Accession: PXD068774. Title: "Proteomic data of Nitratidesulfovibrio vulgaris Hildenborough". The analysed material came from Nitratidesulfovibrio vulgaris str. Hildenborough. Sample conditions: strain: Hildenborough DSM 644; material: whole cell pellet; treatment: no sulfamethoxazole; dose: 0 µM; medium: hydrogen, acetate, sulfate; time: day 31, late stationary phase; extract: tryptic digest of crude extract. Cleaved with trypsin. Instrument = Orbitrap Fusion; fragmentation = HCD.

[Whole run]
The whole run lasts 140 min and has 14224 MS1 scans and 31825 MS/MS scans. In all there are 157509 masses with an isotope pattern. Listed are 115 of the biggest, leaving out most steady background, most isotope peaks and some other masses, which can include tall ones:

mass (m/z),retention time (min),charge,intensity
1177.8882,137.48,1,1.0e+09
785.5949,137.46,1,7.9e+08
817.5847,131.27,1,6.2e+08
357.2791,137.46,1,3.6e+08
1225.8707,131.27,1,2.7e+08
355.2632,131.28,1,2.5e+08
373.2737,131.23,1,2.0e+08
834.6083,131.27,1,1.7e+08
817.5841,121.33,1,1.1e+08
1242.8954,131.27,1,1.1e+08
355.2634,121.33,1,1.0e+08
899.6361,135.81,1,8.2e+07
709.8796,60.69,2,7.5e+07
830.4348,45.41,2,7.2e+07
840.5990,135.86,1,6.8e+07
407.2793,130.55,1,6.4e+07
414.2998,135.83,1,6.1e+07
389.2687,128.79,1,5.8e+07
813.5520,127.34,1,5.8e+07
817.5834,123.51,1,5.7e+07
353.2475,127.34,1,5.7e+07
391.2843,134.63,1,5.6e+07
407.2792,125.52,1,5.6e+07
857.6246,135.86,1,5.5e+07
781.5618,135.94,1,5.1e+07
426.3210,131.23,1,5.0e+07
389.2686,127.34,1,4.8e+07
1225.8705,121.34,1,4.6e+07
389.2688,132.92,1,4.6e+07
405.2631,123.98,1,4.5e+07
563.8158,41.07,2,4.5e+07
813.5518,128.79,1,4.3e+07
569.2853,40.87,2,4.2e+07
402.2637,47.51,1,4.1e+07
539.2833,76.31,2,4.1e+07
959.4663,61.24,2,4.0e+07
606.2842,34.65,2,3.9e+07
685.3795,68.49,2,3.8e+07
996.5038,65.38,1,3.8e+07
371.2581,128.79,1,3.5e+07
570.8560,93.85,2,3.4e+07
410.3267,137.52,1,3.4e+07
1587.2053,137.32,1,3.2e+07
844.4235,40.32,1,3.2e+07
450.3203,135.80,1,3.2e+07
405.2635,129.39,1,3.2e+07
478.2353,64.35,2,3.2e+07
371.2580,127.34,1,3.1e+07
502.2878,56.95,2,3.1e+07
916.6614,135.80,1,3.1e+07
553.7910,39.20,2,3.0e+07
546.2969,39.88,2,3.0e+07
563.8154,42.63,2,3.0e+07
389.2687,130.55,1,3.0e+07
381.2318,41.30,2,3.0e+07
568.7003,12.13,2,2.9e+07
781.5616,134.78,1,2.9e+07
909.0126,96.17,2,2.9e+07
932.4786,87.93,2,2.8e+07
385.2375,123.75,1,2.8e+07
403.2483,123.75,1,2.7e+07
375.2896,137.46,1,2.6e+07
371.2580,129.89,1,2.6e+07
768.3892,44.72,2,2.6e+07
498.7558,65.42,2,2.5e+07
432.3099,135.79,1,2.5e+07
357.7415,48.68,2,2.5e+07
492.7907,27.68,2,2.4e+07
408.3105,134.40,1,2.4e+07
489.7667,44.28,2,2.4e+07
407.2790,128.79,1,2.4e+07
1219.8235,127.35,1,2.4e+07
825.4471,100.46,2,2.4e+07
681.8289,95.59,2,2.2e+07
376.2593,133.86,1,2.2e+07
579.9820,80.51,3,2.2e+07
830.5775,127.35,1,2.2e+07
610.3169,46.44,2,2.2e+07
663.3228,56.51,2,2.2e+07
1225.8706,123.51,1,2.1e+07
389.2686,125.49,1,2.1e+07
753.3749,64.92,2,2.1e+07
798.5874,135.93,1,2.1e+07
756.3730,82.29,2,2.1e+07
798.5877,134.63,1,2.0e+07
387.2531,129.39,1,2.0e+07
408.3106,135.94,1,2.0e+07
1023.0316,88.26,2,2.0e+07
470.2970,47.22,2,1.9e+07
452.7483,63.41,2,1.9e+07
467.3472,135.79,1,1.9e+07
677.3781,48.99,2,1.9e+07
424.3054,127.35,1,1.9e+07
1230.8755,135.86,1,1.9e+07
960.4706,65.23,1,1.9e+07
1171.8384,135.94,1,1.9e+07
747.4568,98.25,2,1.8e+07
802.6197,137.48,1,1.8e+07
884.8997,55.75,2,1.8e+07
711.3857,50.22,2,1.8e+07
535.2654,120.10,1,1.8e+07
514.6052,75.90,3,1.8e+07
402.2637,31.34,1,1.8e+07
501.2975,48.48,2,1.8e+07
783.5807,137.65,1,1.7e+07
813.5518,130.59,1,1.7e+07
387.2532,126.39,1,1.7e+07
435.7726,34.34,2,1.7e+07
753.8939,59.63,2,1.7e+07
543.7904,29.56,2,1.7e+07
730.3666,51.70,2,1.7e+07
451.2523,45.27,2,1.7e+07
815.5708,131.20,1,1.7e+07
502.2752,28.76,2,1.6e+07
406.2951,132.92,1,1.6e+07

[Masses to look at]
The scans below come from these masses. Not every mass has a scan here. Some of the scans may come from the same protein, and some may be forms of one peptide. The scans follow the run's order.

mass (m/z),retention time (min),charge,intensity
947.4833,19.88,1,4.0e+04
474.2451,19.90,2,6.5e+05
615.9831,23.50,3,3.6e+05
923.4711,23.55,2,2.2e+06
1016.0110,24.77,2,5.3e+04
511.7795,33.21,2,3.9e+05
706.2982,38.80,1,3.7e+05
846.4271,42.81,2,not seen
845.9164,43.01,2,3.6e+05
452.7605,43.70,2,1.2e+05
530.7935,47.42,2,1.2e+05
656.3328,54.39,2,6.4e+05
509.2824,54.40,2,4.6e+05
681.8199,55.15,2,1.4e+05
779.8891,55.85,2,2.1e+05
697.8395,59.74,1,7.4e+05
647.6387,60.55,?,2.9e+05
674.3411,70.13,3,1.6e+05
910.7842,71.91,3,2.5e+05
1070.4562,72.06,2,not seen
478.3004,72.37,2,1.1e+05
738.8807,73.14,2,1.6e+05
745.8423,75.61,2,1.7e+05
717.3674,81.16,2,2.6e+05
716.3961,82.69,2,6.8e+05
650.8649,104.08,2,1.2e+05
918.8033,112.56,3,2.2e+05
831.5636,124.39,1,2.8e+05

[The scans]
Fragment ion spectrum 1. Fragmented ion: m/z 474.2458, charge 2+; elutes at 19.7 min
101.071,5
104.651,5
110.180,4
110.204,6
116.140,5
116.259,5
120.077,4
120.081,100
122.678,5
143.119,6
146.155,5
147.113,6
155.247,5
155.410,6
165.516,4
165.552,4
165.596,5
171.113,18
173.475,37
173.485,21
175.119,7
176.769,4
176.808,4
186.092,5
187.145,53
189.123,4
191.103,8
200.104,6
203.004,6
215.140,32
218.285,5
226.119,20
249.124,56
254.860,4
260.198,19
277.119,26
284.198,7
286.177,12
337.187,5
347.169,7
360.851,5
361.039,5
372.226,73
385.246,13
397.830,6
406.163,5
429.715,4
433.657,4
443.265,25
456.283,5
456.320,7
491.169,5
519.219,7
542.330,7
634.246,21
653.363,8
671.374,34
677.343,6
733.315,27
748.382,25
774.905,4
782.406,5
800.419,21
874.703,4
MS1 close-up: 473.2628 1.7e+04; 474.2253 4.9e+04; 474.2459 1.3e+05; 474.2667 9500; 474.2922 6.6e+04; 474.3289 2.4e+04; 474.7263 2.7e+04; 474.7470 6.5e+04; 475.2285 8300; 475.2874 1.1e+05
Peaks accounted for:
y1 147.113
y3 372.226
y4 443.265
y5 542.330
y6 671.374
y7 800.419
b2 277.119
b3 406.163
y6-H2O 653.363
y7-H2O 782.406
a2 249.124
int. VA-CO 143.119
int. VA 171.113
int. PQ 226.119
imm. Q 101.071
imm. F 120.081
Peptide candidates: {"FEEVAPQK": 0.99}
Source protein: Protein-export membrane protein SecG (secG, Q72BG0)

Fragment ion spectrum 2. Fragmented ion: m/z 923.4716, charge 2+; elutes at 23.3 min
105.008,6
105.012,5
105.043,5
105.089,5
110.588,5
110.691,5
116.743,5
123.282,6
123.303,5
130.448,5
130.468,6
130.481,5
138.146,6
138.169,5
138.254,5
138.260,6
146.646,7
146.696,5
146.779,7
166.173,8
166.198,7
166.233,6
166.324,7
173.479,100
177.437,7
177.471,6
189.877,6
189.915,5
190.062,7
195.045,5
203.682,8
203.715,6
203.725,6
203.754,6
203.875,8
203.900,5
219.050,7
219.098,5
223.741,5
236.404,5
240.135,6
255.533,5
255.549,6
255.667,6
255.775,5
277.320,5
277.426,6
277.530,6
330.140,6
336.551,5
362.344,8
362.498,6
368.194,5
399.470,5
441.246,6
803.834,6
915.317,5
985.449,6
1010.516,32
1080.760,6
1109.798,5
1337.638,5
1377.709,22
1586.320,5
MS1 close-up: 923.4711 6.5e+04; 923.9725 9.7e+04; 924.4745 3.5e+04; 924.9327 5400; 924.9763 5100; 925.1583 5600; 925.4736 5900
Peaks accounted for:
y10 1010.516
y14 1377.709
Peptide candidates: {"SAAPAAPAAQPEAPATEAPK": 0.60}
Source protein: Protein-export membrane protein SecG (secG, Q72BG0), if the peptide is right

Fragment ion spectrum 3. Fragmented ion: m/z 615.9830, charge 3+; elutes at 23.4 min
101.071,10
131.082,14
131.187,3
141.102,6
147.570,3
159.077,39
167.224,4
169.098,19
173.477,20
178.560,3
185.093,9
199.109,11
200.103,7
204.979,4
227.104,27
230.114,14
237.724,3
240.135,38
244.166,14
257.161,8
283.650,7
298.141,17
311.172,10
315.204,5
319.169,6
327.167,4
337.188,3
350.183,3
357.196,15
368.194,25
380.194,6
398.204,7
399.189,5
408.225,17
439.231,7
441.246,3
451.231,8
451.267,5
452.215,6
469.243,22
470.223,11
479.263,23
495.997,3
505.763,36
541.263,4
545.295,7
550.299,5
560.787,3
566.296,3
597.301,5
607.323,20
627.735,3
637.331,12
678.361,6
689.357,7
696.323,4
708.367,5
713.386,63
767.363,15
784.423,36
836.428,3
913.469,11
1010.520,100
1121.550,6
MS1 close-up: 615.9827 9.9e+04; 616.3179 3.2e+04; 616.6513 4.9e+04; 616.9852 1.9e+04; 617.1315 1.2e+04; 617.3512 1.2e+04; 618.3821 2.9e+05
Peaks accounted for:
y2 244.166
y3 315.204
y5 545.295
y7 713.386
y7 2+ 357.196
y8 784.423
y9 913.469
y10 1010.520
y10 2+ 505.763
y14 2+ 689.357
b2 159.077
b3 230.114
b4 327.167
b5 398.204
b6 469.243
b7 566.296
b8 637.331
b9 708.367
b10 836.428
y11-NH3 1121.550
y11-H2O 2+ 560.787
b5-H2O 380.194
b6-H2O 451.231
a2 131.082
a6 441.246
int. AP-CO 141.102
int. AP 169.098
int. PE-CO 199.109
int. AQ 200.103
int. PE 227.104
int. AAP 240.135
int. PEA 298.141
int. AAPA 311.172
int. PAAP 337.188
int. PAAQ 368.194
int. PATE 399.189
int. PAAPA 408.225
int. PATEA 470.223
int. PAAPAA 479.263
imm. Q 101.071
Peptide candidates: {"SAAPAAPAAQPEAPATEAPK": 0.99}
Source protein: Protein-export membrane protein SecG (secG, Q72BG0)

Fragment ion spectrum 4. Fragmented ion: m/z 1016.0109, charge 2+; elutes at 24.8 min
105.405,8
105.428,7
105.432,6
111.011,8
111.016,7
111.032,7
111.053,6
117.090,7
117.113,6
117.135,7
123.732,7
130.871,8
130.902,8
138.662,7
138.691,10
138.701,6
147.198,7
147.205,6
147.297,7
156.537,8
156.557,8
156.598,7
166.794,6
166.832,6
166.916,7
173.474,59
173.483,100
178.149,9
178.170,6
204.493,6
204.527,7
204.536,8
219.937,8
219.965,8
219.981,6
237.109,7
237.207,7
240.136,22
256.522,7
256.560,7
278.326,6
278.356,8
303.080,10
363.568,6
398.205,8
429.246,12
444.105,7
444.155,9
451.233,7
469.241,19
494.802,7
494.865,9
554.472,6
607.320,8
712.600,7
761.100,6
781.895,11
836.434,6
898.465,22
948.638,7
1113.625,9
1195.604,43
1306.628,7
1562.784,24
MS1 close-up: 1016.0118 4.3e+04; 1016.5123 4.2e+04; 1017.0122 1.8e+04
Relative to scan 3, the neutral mass is about 185.08 Da heavier. The peaks in common include that scan's b5, b6 and b10. Shifted by that mass, divided by the ion's charge: that scan's y2 to 429.246 (y4 here), y7 to 898.465 (y9 here), y10 to 1195.604 (y12 here), y14 2+ to 781.895 (y16 2+ here).
Peaks accounted for:
y4 429.246
y9 898.465
y12 1195.604
y16 1562.784
y16 2+ 781.895
b5 398.205
b6 469.241
b10 836.434
y13-NH3 1306.628
b6-H2O 451.233
int. AAP 240.136
Peptide candidates: {"SAAPAAPAAQPEAPATEAPKAN": 0.60}
Source protein: Protein-export membrane protein SecG (secG, Q72BG0), if the peptide is right

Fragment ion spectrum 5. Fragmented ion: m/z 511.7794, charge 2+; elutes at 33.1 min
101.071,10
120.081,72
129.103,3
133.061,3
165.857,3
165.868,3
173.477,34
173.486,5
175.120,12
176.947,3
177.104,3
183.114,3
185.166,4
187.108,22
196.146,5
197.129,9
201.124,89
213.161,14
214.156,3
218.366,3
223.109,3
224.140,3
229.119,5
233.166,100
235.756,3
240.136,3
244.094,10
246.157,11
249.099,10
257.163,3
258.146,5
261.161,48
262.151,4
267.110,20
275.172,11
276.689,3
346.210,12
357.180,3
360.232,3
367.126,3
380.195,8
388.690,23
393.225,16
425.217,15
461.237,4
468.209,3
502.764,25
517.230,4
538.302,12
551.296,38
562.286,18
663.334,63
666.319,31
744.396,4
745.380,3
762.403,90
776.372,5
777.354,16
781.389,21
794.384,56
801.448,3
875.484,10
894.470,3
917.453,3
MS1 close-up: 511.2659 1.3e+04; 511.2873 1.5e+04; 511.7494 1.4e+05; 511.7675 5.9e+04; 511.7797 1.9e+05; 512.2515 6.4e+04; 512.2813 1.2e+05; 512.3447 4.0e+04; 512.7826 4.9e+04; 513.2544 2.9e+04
Peaks accounted for:
y2 275.172
y3 346.210
y4 461.237
y5 562.286
y6 663.334
y7 762.403
y8 875.484
b2 261.161
b3 360.232
y1-H2O 129.103
y2-H2O 257.163
y2-NH3 258.146
y7-H2O 744.396
y7-NH3 745.380
a2 233.166
int. VT-H2O 183.114
int. LV-CO 185.166
int. VT 201.124
int. LV 213.161
imm. Q 101.071
imm. F 120.081
Peptide candidates: {"FLVTTDAQK": 0.99}
Source protein: 3-isopropylmalate dehydratase small subunit (leuD, Q726X3)
Probably co-isolated: QLDQIYSR, 2+, precursor 511.77. Ions: y1 175.120, y2 262.151, b3 357.180, y3 425.217, y4 538.302, y6 781.389, y7 894.470

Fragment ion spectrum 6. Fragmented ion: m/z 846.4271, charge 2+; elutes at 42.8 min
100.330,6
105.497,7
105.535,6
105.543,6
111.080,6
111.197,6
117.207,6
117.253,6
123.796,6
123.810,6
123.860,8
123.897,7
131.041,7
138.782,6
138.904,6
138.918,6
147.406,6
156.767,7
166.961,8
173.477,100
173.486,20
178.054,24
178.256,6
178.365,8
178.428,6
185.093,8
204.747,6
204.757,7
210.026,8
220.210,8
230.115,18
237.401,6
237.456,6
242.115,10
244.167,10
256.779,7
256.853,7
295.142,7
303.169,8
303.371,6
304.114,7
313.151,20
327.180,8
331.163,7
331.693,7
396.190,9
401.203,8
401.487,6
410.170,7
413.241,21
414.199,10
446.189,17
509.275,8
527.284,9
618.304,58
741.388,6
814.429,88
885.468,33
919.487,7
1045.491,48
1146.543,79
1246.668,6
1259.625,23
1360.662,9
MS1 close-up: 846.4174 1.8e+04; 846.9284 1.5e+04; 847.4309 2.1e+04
Peaks accounted for:
y5 618.304
y7 814.429
y8 885.468
y9 1045.491
y10 1146.543
y11 1259.625
y12 1360.662
b4 331.163
b2-H2O 185.093
b3-H2O 242.115
b4-H2O 313.151
b5-H2O 414.199
b6-H2O 527.284
a4 303.169
int. TGA 230.115
int. PVPQS 509.275
Peptide candidates: {"TTGATITC[Carbamidomethyl]APVPQSMR selected as M+1": 0.90}
Source protein: 3-isopropylmalate dehydratase small subunit (leuD, Q726X3)

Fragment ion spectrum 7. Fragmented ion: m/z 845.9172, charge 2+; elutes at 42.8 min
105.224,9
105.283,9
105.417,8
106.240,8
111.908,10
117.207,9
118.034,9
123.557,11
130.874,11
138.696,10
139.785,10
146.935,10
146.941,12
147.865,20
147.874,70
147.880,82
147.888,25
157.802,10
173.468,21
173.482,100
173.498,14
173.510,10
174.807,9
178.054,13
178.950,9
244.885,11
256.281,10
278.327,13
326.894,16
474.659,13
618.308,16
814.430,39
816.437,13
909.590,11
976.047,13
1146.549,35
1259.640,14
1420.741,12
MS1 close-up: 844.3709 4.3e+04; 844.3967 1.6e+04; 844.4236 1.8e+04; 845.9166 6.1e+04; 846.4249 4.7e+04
Peaks accounted for:
y5 618.308
y7 814.430
y10 1146.549
y11 1259.640
Peptide candidates: {"TTGATITC[Carbamidomethyl]APVPQSMR": 0.90}
Source protein: 3-isopropylmalate dehydratase small subunit (leuD, Q726X3)

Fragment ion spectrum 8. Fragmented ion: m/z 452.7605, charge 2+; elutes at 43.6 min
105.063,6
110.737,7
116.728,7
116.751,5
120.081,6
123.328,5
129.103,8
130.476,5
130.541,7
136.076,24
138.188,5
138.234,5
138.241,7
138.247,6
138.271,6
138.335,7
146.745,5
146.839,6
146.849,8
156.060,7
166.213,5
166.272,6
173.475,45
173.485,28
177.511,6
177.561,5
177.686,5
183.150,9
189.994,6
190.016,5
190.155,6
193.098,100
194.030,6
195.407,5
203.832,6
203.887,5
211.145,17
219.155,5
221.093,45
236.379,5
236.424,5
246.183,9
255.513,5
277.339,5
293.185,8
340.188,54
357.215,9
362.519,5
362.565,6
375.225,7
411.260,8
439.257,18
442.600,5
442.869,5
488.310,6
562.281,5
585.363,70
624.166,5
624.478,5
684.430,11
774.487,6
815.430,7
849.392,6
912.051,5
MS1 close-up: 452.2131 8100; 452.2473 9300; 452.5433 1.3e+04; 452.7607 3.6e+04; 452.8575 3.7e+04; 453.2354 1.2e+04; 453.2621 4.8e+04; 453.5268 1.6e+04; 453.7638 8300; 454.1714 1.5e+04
Peaks accounted for:
y2 246.183
y3 375.225
y4 488.310
y5 585.363
y5 2+ 293.185
y6 684.430
b2 221.093
y1-H2O 129.103
y3-H2O 357.215
a2 193.098
int. PLE 340.188
int. VPLE 439.257
imm. Y 136.076
Peptide candidates: {"GYVPLEVK": 0.99}
Source protein: General secretion pathway protein F, putative (DVU_1271, Q72CL2)

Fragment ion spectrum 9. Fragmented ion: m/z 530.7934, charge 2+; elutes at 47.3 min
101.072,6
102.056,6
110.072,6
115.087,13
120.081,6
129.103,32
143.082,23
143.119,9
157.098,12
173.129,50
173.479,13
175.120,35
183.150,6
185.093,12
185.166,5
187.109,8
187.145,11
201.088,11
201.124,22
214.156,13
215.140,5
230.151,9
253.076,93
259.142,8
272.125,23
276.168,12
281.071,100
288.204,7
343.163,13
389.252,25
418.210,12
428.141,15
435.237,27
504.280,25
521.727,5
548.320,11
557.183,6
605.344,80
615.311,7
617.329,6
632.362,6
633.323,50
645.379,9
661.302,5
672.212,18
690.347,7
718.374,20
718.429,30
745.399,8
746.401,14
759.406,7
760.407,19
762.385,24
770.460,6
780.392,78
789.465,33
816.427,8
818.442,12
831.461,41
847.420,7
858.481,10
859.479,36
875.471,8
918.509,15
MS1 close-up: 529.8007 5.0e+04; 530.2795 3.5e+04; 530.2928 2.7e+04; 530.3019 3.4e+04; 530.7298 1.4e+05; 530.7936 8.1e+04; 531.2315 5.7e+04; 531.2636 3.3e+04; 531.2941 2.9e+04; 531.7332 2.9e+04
Peaks accounted for:
y1 175.120
y3 435.237
y4 548.320
y5 605.344
y6 718.429
y7 789.465
y8 918.509
b2 143.082
b3 272.125
b4 343.163
y3-NH3 418.210
a2 115.087
imm. E 102.056
Peptide candidates: {"AAEALGLPYR": 0.99}
Source protein: Biotin-protein ligase N-terminal domain-containing protein (DVU_0731, Q72E48)

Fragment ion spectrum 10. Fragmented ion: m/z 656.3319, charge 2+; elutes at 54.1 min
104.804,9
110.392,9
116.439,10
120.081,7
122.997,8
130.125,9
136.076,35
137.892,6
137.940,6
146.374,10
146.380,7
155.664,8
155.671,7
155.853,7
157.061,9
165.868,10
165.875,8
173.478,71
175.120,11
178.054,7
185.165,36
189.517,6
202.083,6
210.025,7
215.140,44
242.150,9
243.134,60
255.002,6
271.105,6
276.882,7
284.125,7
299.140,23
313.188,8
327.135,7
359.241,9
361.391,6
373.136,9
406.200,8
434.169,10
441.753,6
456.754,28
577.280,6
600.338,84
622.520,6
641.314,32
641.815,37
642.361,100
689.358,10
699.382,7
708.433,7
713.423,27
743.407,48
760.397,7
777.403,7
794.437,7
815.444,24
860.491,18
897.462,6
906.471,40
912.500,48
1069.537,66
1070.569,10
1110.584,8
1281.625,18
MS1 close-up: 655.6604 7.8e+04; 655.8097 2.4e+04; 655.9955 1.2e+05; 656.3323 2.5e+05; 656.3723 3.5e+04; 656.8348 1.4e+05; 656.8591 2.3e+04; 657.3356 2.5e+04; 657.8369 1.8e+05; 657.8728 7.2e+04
Peaks accounted for:
y1 175.120
y3 359.241
y6 642.361
y7 743.407
y8 906.471
y9 1069.537
b2 243.134
b3 406.200
a2 215.140
int. PAD 284.125
imm. Y 136.076
Peptide candidates: {"LEYYTPADLAR": 0.99}
Source protein: Holliday junction branch migration complex subunit RuvB (ruvB, P61531)
Probably co-isolated: LVQDEVPADTHALSAENR, 3+, precursor 655.66. Ions: y6 689.358, y7 760.397, y8 897.462, y12 1281.625

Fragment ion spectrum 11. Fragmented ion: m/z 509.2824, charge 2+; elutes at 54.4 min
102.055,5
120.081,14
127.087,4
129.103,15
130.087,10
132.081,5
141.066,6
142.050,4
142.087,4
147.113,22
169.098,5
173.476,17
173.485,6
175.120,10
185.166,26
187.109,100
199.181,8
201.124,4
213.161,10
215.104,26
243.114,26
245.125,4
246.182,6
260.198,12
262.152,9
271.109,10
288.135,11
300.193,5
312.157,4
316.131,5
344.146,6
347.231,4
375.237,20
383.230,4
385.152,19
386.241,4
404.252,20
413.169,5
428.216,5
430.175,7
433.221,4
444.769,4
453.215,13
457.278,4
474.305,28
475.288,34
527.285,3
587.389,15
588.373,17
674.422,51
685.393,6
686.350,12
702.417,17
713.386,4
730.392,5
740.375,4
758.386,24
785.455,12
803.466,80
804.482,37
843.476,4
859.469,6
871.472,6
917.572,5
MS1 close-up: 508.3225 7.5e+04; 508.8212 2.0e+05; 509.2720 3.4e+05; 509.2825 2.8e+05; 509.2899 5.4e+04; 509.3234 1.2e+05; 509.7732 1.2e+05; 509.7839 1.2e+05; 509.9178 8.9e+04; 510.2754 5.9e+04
Peaks accounted for:
y1 175.120
y2 262.152
y3 375.237
y4 474.305
y5 587.389
y6 674.422
y7 803.466
b2 215.104
b3 344.146
y2-NH3 245.125
y4-NH3 457.278
y7-H2O 785.455
b4-H2O 413.169
a2 187.109
int. LV-CO 185.166
int. SL 201.124
int. LV 213.161
int. SLV 300.193
imm. E 102.055
Peptide candidates: {"DVESLVLSR": 0.99}
Source protein: Formyltetrahydrofolate deformylase (purU, Q72BU4)

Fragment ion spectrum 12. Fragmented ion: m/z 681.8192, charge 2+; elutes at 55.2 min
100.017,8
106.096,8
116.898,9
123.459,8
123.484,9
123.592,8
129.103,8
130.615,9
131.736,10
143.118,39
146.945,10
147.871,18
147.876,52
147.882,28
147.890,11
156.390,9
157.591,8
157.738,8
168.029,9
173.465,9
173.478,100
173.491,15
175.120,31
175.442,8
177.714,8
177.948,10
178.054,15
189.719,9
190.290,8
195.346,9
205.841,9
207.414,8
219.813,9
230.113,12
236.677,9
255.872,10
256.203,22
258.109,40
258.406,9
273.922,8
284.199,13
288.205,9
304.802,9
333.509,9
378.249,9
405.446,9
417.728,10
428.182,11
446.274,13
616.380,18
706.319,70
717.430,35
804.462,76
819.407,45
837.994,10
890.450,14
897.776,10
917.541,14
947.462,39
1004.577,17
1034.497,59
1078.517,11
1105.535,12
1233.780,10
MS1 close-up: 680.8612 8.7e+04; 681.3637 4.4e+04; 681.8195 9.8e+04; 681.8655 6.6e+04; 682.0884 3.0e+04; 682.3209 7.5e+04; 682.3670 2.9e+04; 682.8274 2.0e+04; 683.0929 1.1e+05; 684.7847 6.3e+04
Peaks accounted for:
y1 175.120
y6 706.319
y7 819.407
y8 890.450
y9 947.462
y10 1034.497
y11 1105.535
b3 258.109
a3 230.113
Peptide candidates: {"AGEASGALGEVMDR": 0.99}
Source protein: General secretion pathway protein F, putative (DVU_1271, Q72CL2)
Probably co-isolated: AASESLSTAVASLR, 2+, precursor 681.87. Ions: y2 288.205, y4 446.274, y6 616.380, y7 717.430, y8 804.462, y9 917.541, y10 1004.577

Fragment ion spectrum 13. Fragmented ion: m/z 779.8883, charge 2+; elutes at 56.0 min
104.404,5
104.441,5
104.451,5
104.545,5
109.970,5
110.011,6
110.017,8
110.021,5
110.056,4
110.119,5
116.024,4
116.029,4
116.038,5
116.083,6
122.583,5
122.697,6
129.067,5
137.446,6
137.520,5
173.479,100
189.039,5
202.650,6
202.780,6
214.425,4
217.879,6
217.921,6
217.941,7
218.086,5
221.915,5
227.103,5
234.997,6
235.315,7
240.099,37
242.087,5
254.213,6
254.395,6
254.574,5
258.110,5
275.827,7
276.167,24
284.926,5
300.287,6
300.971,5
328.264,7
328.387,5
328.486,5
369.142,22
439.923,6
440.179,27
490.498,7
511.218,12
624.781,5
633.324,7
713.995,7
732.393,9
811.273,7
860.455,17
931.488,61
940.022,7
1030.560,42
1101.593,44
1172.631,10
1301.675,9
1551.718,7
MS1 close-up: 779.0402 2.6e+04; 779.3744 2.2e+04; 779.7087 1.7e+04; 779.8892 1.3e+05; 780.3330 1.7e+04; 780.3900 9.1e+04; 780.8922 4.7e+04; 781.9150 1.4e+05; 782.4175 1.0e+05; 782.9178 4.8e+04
Peaks accounted for:
y2 276.167
y5 633.324
y6 732.393
y7 860.455
y8 931.488
y9 1030.560
y10 1101.593
y11 1172.631
y12 1301.675
b2 258.110
b2-H2O 240.099
b3-H2O 369.142
b4-H2O 440.179
b5-H2O 511.218
Peptide candidates: {"EQEAAVAQVIEDTR": 0.99}
Source protein: Formyltetrahydrofolate deformylase (purU, Q72BU4)

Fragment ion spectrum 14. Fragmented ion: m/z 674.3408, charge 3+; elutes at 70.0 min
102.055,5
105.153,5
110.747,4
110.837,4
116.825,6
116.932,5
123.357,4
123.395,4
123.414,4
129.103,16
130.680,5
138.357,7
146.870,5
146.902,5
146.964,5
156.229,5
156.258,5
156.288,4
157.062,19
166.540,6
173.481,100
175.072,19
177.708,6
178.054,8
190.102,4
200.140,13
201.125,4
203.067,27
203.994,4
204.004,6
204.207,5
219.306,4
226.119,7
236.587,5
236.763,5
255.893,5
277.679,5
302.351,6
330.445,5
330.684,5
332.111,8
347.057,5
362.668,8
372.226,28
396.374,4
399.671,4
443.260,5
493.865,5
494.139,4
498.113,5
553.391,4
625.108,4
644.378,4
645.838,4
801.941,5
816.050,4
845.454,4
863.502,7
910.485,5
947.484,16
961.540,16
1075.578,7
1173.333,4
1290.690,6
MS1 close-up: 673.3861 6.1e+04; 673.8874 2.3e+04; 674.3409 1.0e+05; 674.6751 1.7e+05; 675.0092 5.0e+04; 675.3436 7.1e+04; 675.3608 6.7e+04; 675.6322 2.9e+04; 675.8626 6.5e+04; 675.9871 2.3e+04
Peaks accounted for:
y3 372.226
y4 443.260
y8 947.484
y9 1075.578
y14 2+ 801.941
y15 2+ 845.454
b2 203.067
b3 332.111
y1-H2O 129.103
a2 175.072
imm. E 102.055
Peptide candidates: {"SDESSIIDVKFEEVAPQK": 0.90}
Source protein: Protein-export membrane protein SecG (secG, Q72BG0)

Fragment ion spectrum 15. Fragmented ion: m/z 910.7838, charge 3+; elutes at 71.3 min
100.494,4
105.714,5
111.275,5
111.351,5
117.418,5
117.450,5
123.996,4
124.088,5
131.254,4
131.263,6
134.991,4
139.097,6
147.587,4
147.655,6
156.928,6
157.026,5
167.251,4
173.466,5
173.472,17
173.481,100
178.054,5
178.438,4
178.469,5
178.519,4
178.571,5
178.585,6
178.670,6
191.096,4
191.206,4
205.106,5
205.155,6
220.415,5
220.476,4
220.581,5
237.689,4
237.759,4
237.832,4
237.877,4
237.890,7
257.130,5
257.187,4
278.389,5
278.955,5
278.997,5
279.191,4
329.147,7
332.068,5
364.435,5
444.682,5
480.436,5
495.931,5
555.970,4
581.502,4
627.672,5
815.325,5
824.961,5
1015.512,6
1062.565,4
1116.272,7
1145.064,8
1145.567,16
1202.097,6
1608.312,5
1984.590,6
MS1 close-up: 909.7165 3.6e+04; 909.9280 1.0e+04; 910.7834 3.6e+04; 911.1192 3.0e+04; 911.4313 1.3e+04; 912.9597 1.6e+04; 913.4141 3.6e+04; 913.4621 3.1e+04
Peaks accounted for:
y11 1062.565
y21 2+ 1015.512
y23 2+ 1145.064
b4 329.147
y23 2+ isotope 1145.567
Peptide candidates: {"EGAALC[Carbamidomethyl]VGEARPVGDDAGLGTTVSATQK": 0.60}
Source protein: Conserved domain protein (DVU_3002, Q726V4), if the peptide is right

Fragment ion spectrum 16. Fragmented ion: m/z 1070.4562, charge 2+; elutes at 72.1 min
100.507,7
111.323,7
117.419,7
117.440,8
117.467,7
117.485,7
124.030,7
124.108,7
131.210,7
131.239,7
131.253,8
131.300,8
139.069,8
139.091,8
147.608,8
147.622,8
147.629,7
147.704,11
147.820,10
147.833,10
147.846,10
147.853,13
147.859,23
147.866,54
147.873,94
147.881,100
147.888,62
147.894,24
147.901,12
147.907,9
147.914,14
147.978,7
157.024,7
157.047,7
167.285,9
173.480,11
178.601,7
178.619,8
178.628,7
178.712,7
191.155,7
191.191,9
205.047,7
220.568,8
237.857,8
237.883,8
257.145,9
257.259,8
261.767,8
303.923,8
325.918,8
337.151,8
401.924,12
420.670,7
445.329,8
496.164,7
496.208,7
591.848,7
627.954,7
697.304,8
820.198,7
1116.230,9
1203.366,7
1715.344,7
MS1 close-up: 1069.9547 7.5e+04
Peaks accounted for: no ion series assigned
Peptide candidates: unassigned

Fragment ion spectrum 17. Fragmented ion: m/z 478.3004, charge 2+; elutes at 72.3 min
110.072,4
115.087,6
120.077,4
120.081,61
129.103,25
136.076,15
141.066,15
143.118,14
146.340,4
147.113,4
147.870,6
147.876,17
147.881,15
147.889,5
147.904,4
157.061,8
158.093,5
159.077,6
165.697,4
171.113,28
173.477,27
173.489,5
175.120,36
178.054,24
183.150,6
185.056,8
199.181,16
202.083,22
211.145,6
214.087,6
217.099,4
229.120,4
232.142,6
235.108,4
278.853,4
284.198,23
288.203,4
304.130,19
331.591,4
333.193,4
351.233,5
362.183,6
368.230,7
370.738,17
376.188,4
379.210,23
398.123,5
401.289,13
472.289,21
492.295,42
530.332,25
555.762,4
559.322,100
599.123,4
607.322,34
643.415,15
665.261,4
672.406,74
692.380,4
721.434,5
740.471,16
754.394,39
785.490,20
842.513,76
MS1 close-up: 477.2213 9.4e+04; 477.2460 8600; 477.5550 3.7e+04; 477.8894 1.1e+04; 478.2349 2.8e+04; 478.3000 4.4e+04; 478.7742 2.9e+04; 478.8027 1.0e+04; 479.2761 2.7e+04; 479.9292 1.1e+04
Peaks accounted for:
y1 175.120
y2 288.203
y4 472.289
y5 559.322
y6 672.406
y7 785.490
y8 842.513
b2 171.113
b3 284.198
y1-NH3 158.093
y3-NH3 368.230
a2 143.118
Peptide candidates: {"IGLLSSPLR": 0.99}
Source protein: Holliday junction branch migration complex subunit RuvB (ruvB, P61531)

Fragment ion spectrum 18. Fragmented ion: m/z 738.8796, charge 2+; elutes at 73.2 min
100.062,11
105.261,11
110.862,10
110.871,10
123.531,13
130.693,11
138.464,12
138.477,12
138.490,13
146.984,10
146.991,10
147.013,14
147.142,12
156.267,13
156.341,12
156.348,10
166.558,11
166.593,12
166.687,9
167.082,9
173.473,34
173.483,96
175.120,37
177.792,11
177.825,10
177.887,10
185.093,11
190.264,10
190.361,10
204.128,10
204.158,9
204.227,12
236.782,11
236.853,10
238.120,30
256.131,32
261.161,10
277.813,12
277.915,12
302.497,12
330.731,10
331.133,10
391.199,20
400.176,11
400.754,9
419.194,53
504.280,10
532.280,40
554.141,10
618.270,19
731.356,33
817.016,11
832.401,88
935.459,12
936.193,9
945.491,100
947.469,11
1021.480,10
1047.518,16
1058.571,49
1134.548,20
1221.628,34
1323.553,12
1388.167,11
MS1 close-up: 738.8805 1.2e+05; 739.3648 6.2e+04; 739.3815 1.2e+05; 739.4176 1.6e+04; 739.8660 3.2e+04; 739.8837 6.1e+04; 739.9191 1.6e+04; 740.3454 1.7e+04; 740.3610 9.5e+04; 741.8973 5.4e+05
Peaks accounted for:
y1 175.120
y5 618.270
y6 731.356
y7 832.401
y8 945.491
y9 1058.571
y10 1221.628
b2 185.093
b3 256.131
b4 419.194
b5 532.280
b2-H2O 167.082
b3-H2O 238.120
a4 391.199
Peptide candidates: {"PSAYILTIAC[Carbamidomethyl]PDR": 0.99}
Source protein: Formyltetrahydrofolate deformylase (purU, Q72BU4)

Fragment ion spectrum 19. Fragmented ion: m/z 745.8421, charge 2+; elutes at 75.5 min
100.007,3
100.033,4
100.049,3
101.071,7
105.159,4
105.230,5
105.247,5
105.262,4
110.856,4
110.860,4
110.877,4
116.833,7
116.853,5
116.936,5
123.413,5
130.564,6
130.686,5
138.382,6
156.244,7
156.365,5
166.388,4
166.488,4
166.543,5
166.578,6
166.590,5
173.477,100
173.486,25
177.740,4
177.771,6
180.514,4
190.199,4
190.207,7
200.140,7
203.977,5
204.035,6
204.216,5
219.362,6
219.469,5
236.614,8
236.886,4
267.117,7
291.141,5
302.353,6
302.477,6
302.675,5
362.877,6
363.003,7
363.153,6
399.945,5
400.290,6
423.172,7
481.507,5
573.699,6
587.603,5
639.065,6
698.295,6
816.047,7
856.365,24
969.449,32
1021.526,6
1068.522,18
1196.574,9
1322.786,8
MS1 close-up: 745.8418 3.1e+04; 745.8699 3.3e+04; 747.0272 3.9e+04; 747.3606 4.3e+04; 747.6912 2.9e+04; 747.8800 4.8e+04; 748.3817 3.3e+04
Peaks accounted for:
y5 698.295
y7 856.365
y8 969.449
y9 1068.522
y10 1196.574
b3 423.172
a2 267.117
imm. Q 101.071
Peptide candidates: {"YMQVLSAEFC[Carbamidomethyl]SR": 0.90}
Source protein: Formyltetrahydrofolate deformylase (purU, Q72BU4)

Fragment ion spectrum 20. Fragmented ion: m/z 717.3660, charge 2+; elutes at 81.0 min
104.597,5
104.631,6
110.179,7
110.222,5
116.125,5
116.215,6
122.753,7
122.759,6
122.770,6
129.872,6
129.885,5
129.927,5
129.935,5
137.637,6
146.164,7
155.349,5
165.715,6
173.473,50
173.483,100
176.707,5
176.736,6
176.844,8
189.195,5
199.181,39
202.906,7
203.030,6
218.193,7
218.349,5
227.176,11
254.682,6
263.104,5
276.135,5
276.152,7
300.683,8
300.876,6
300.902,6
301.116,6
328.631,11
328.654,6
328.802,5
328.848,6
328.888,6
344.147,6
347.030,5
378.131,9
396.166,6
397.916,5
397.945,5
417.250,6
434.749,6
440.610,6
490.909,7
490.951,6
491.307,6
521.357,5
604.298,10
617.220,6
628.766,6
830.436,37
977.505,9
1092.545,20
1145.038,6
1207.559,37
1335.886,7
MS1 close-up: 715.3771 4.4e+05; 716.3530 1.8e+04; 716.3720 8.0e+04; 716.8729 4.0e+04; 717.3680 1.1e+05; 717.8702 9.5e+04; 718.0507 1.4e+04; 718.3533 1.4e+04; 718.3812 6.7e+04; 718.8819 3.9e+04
Peaks accounted for:
y3 417.250
y7 830.436
y8 977.505
y10 1207.559
b2 227.176
b5 604.298
a2 199.181
int. GQD 301.116
int. LDD 344.147
int. DDF 378.131
Peptide candidates: {"LLDDFIGQDELR": 0.90}
Source protein: Holliday junction branch migration complex subunit RuvB (ruvB, P61531)

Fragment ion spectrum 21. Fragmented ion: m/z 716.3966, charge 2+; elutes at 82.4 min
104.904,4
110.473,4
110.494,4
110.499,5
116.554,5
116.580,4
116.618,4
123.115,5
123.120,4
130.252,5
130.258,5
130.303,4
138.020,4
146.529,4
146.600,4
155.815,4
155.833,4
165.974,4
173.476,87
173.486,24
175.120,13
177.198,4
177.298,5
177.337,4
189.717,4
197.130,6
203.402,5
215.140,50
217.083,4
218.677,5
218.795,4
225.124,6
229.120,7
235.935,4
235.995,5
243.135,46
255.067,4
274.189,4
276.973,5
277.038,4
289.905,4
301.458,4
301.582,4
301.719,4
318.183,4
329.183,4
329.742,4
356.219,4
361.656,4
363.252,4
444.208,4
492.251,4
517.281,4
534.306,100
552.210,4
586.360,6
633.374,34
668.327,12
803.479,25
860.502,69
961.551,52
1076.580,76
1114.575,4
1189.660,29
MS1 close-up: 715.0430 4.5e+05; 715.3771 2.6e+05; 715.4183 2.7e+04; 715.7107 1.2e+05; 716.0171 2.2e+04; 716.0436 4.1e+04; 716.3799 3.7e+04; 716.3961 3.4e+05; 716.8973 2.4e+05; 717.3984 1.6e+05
Peaks accounted for:
y1 175.120
y2 274.189
y4 534.306
y5 633.374
y7 803.479
y8 860.502
y9 961.551
y10 1076.580
y11 1189.660
b2 243.135
b3 356.219
y4-NH3 517.281
b2-H2O 225.124
b7-H2O 668.327
a2 215.140
int. VP 197.130
int. DT 217.083
int. LD 229.120
int. TGGL 329.183
Peptide candidates: {"ELLDTGGLVPYVR": 0.99}
Source protein: 3-isopropylmalate dehydratase small subunit (leuD, Q726X3)

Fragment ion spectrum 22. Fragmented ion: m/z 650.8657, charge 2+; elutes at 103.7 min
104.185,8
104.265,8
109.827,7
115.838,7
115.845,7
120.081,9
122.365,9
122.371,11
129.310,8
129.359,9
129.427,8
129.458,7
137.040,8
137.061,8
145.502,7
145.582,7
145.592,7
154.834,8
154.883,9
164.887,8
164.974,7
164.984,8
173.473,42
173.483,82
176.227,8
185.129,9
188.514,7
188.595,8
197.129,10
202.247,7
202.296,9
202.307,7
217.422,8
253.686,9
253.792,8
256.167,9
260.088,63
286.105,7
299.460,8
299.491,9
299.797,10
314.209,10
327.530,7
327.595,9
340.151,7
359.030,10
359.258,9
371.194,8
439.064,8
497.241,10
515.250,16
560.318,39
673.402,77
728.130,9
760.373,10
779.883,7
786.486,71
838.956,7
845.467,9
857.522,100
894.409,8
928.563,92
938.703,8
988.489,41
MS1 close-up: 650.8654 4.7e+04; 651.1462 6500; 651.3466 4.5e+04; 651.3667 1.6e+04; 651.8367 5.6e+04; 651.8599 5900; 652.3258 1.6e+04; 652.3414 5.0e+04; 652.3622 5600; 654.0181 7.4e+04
Peaks accounted for:
y5 560.318
y6 673.402
y7 786.486
y8 857.522
y9 928.563
b3 260.088
b6 515.250
b6-H2O 497.241
int. LA 185.129
int. LAA 256.167
int. DLAA 371.194
Peptide candidates: {"SGDLAAILTNLGR": 0.99}
Source protein: Holliday junction branch migration complex subunit RuvB (ruvB, P61531)

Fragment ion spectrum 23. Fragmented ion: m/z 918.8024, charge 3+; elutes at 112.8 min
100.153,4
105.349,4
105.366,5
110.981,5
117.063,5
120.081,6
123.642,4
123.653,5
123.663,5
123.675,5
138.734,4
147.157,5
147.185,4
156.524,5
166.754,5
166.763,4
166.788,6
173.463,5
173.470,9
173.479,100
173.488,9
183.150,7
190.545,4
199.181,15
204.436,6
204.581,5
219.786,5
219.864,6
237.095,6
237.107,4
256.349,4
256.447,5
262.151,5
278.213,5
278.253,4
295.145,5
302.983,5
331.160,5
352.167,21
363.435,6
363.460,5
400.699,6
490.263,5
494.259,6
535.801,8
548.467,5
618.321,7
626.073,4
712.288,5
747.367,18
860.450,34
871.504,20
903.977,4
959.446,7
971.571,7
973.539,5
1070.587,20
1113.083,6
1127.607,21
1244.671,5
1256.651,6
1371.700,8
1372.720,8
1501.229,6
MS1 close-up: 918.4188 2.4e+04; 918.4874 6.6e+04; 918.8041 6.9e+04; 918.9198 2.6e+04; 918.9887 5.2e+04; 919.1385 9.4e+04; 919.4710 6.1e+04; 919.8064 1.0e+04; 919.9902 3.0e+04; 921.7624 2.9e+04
Peaks accounted for:
y2 262.151
y4 490.263
y5 618.321
y6 747.367
y7 860.450
y8 973.539
y9 1070.587
y9 2+ 535.801
y10 1127.607
y11 1256.651
a2 199.181
Peptide candidates: {"LIGATAHYVTENLDEGPIIEQEVSR": 0.90}
Source protein: Formyltetrahydrofolate deformylase (purU, Q72BU4)

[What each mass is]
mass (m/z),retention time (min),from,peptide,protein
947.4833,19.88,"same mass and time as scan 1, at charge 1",FEEVAPQK,secG
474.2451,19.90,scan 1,FEEVAPQK,secG
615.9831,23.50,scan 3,SAAPAAPAAQPEAPATEAPK,secG
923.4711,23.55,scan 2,SAAPAAPAAQPEAPATEAPK (uncertain),"secG, if the peptide is right"
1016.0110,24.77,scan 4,SAAPAAPAAQPEAPATEAPKAN (uncertain),"secG, if the peptide is right"
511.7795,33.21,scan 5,FLVTTDAQK,leuD
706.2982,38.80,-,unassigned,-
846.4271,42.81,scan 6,TTGATITC[Carbamidomethyl]APVPQSMR selected as M+1,leuD
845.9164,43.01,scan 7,TTGATITC[Carbamidomethyl]APVPQSMR,leuD
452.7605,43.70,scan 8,GYVPLEVK,"General secretion pathway protein F, putative (Q72CL2)"
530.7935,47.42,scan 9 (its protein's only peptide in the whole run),AAEALGLPYR,Biotin-protein ligase N-terminal domain-containing protein (Q72E48) (rests on one peptide)
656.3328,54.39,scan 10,LEYYTPADLAR,ruvB
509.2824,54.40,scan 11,DVESLVLSR,purU
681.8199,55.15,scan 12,AGEASGALGEVMDR,"General secretion pathway protein F, putative (Q72CL2)"
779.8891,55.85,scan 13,EQEAAVAQVIEDTR,purU
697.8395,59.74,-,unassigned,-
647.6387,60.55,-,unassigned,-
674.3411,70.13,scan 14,SDESSIIDVKFEEVAPQK,secG
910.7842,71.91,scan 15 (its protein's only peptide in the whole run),EGAALC[Carbamidomethyl]VGEARPVGDDAGLGTTVSATQK (uncertain),"Conserved domain protein (Q726V4), if the peptide is right (rests on one peptide)"
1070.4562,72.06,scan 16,unassigned,-
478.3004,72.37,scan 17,IGLLSSPLR,ruvB
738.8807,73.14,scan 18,PSAYILTIAC[Carbamidomethyl]PDR,purU
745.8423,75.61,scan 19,YMQVLSAEFC[Carbamidomethyl]SR,purU
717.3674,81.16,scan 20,LLDDFIGQDELR,ruvB
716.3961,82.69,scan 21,ELLDTGGLVPYVR,leuD
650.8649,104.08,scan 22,SGDLAAILTNLGR,ruvB
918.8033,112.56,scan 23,LIGATAHYVTENLDEGPIIEQEVSR,purU
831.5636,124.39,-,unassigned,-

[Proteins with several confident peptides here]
- Scans 1, 3 and 14: 3 peptides of Protein-export membrane protein SecG (secG, Q72BG0). These scans cover residues 77-114 of its 116 residues. Scans 2 and 4 may belong here too.
- Scans 5, 6, 7 and 21: 3 peptides of 3-isopropylmalate dehydratase small subunit (leuD, Q726X3). These scans cover residues 24-32 and 131-159 of its 167 residues.
- Scans 8 and 12: 2 peptides of General secretion pathway protein F, putative (DVU_1271, Q72CL2). These scans cover residues 36-43 and 140-153 of its 408 residues.
- Scans 10, 17, 20 and 22: 4 peptides of Holliday junction branch migration complex subunit RuvB (ruvB, P61531). These scans cover residues 15-26, 82-94, 152-160 and 169-179 of its 320 residues.
- Scans 11, 13, 18, 19 and 23: 5 peptides of Formyltetrahydrofolate deformylase (purU, Q72BU4). These scans cover residues 2-14, 150-163, 172-183, 215-239 and 255-263 of its 284 residues.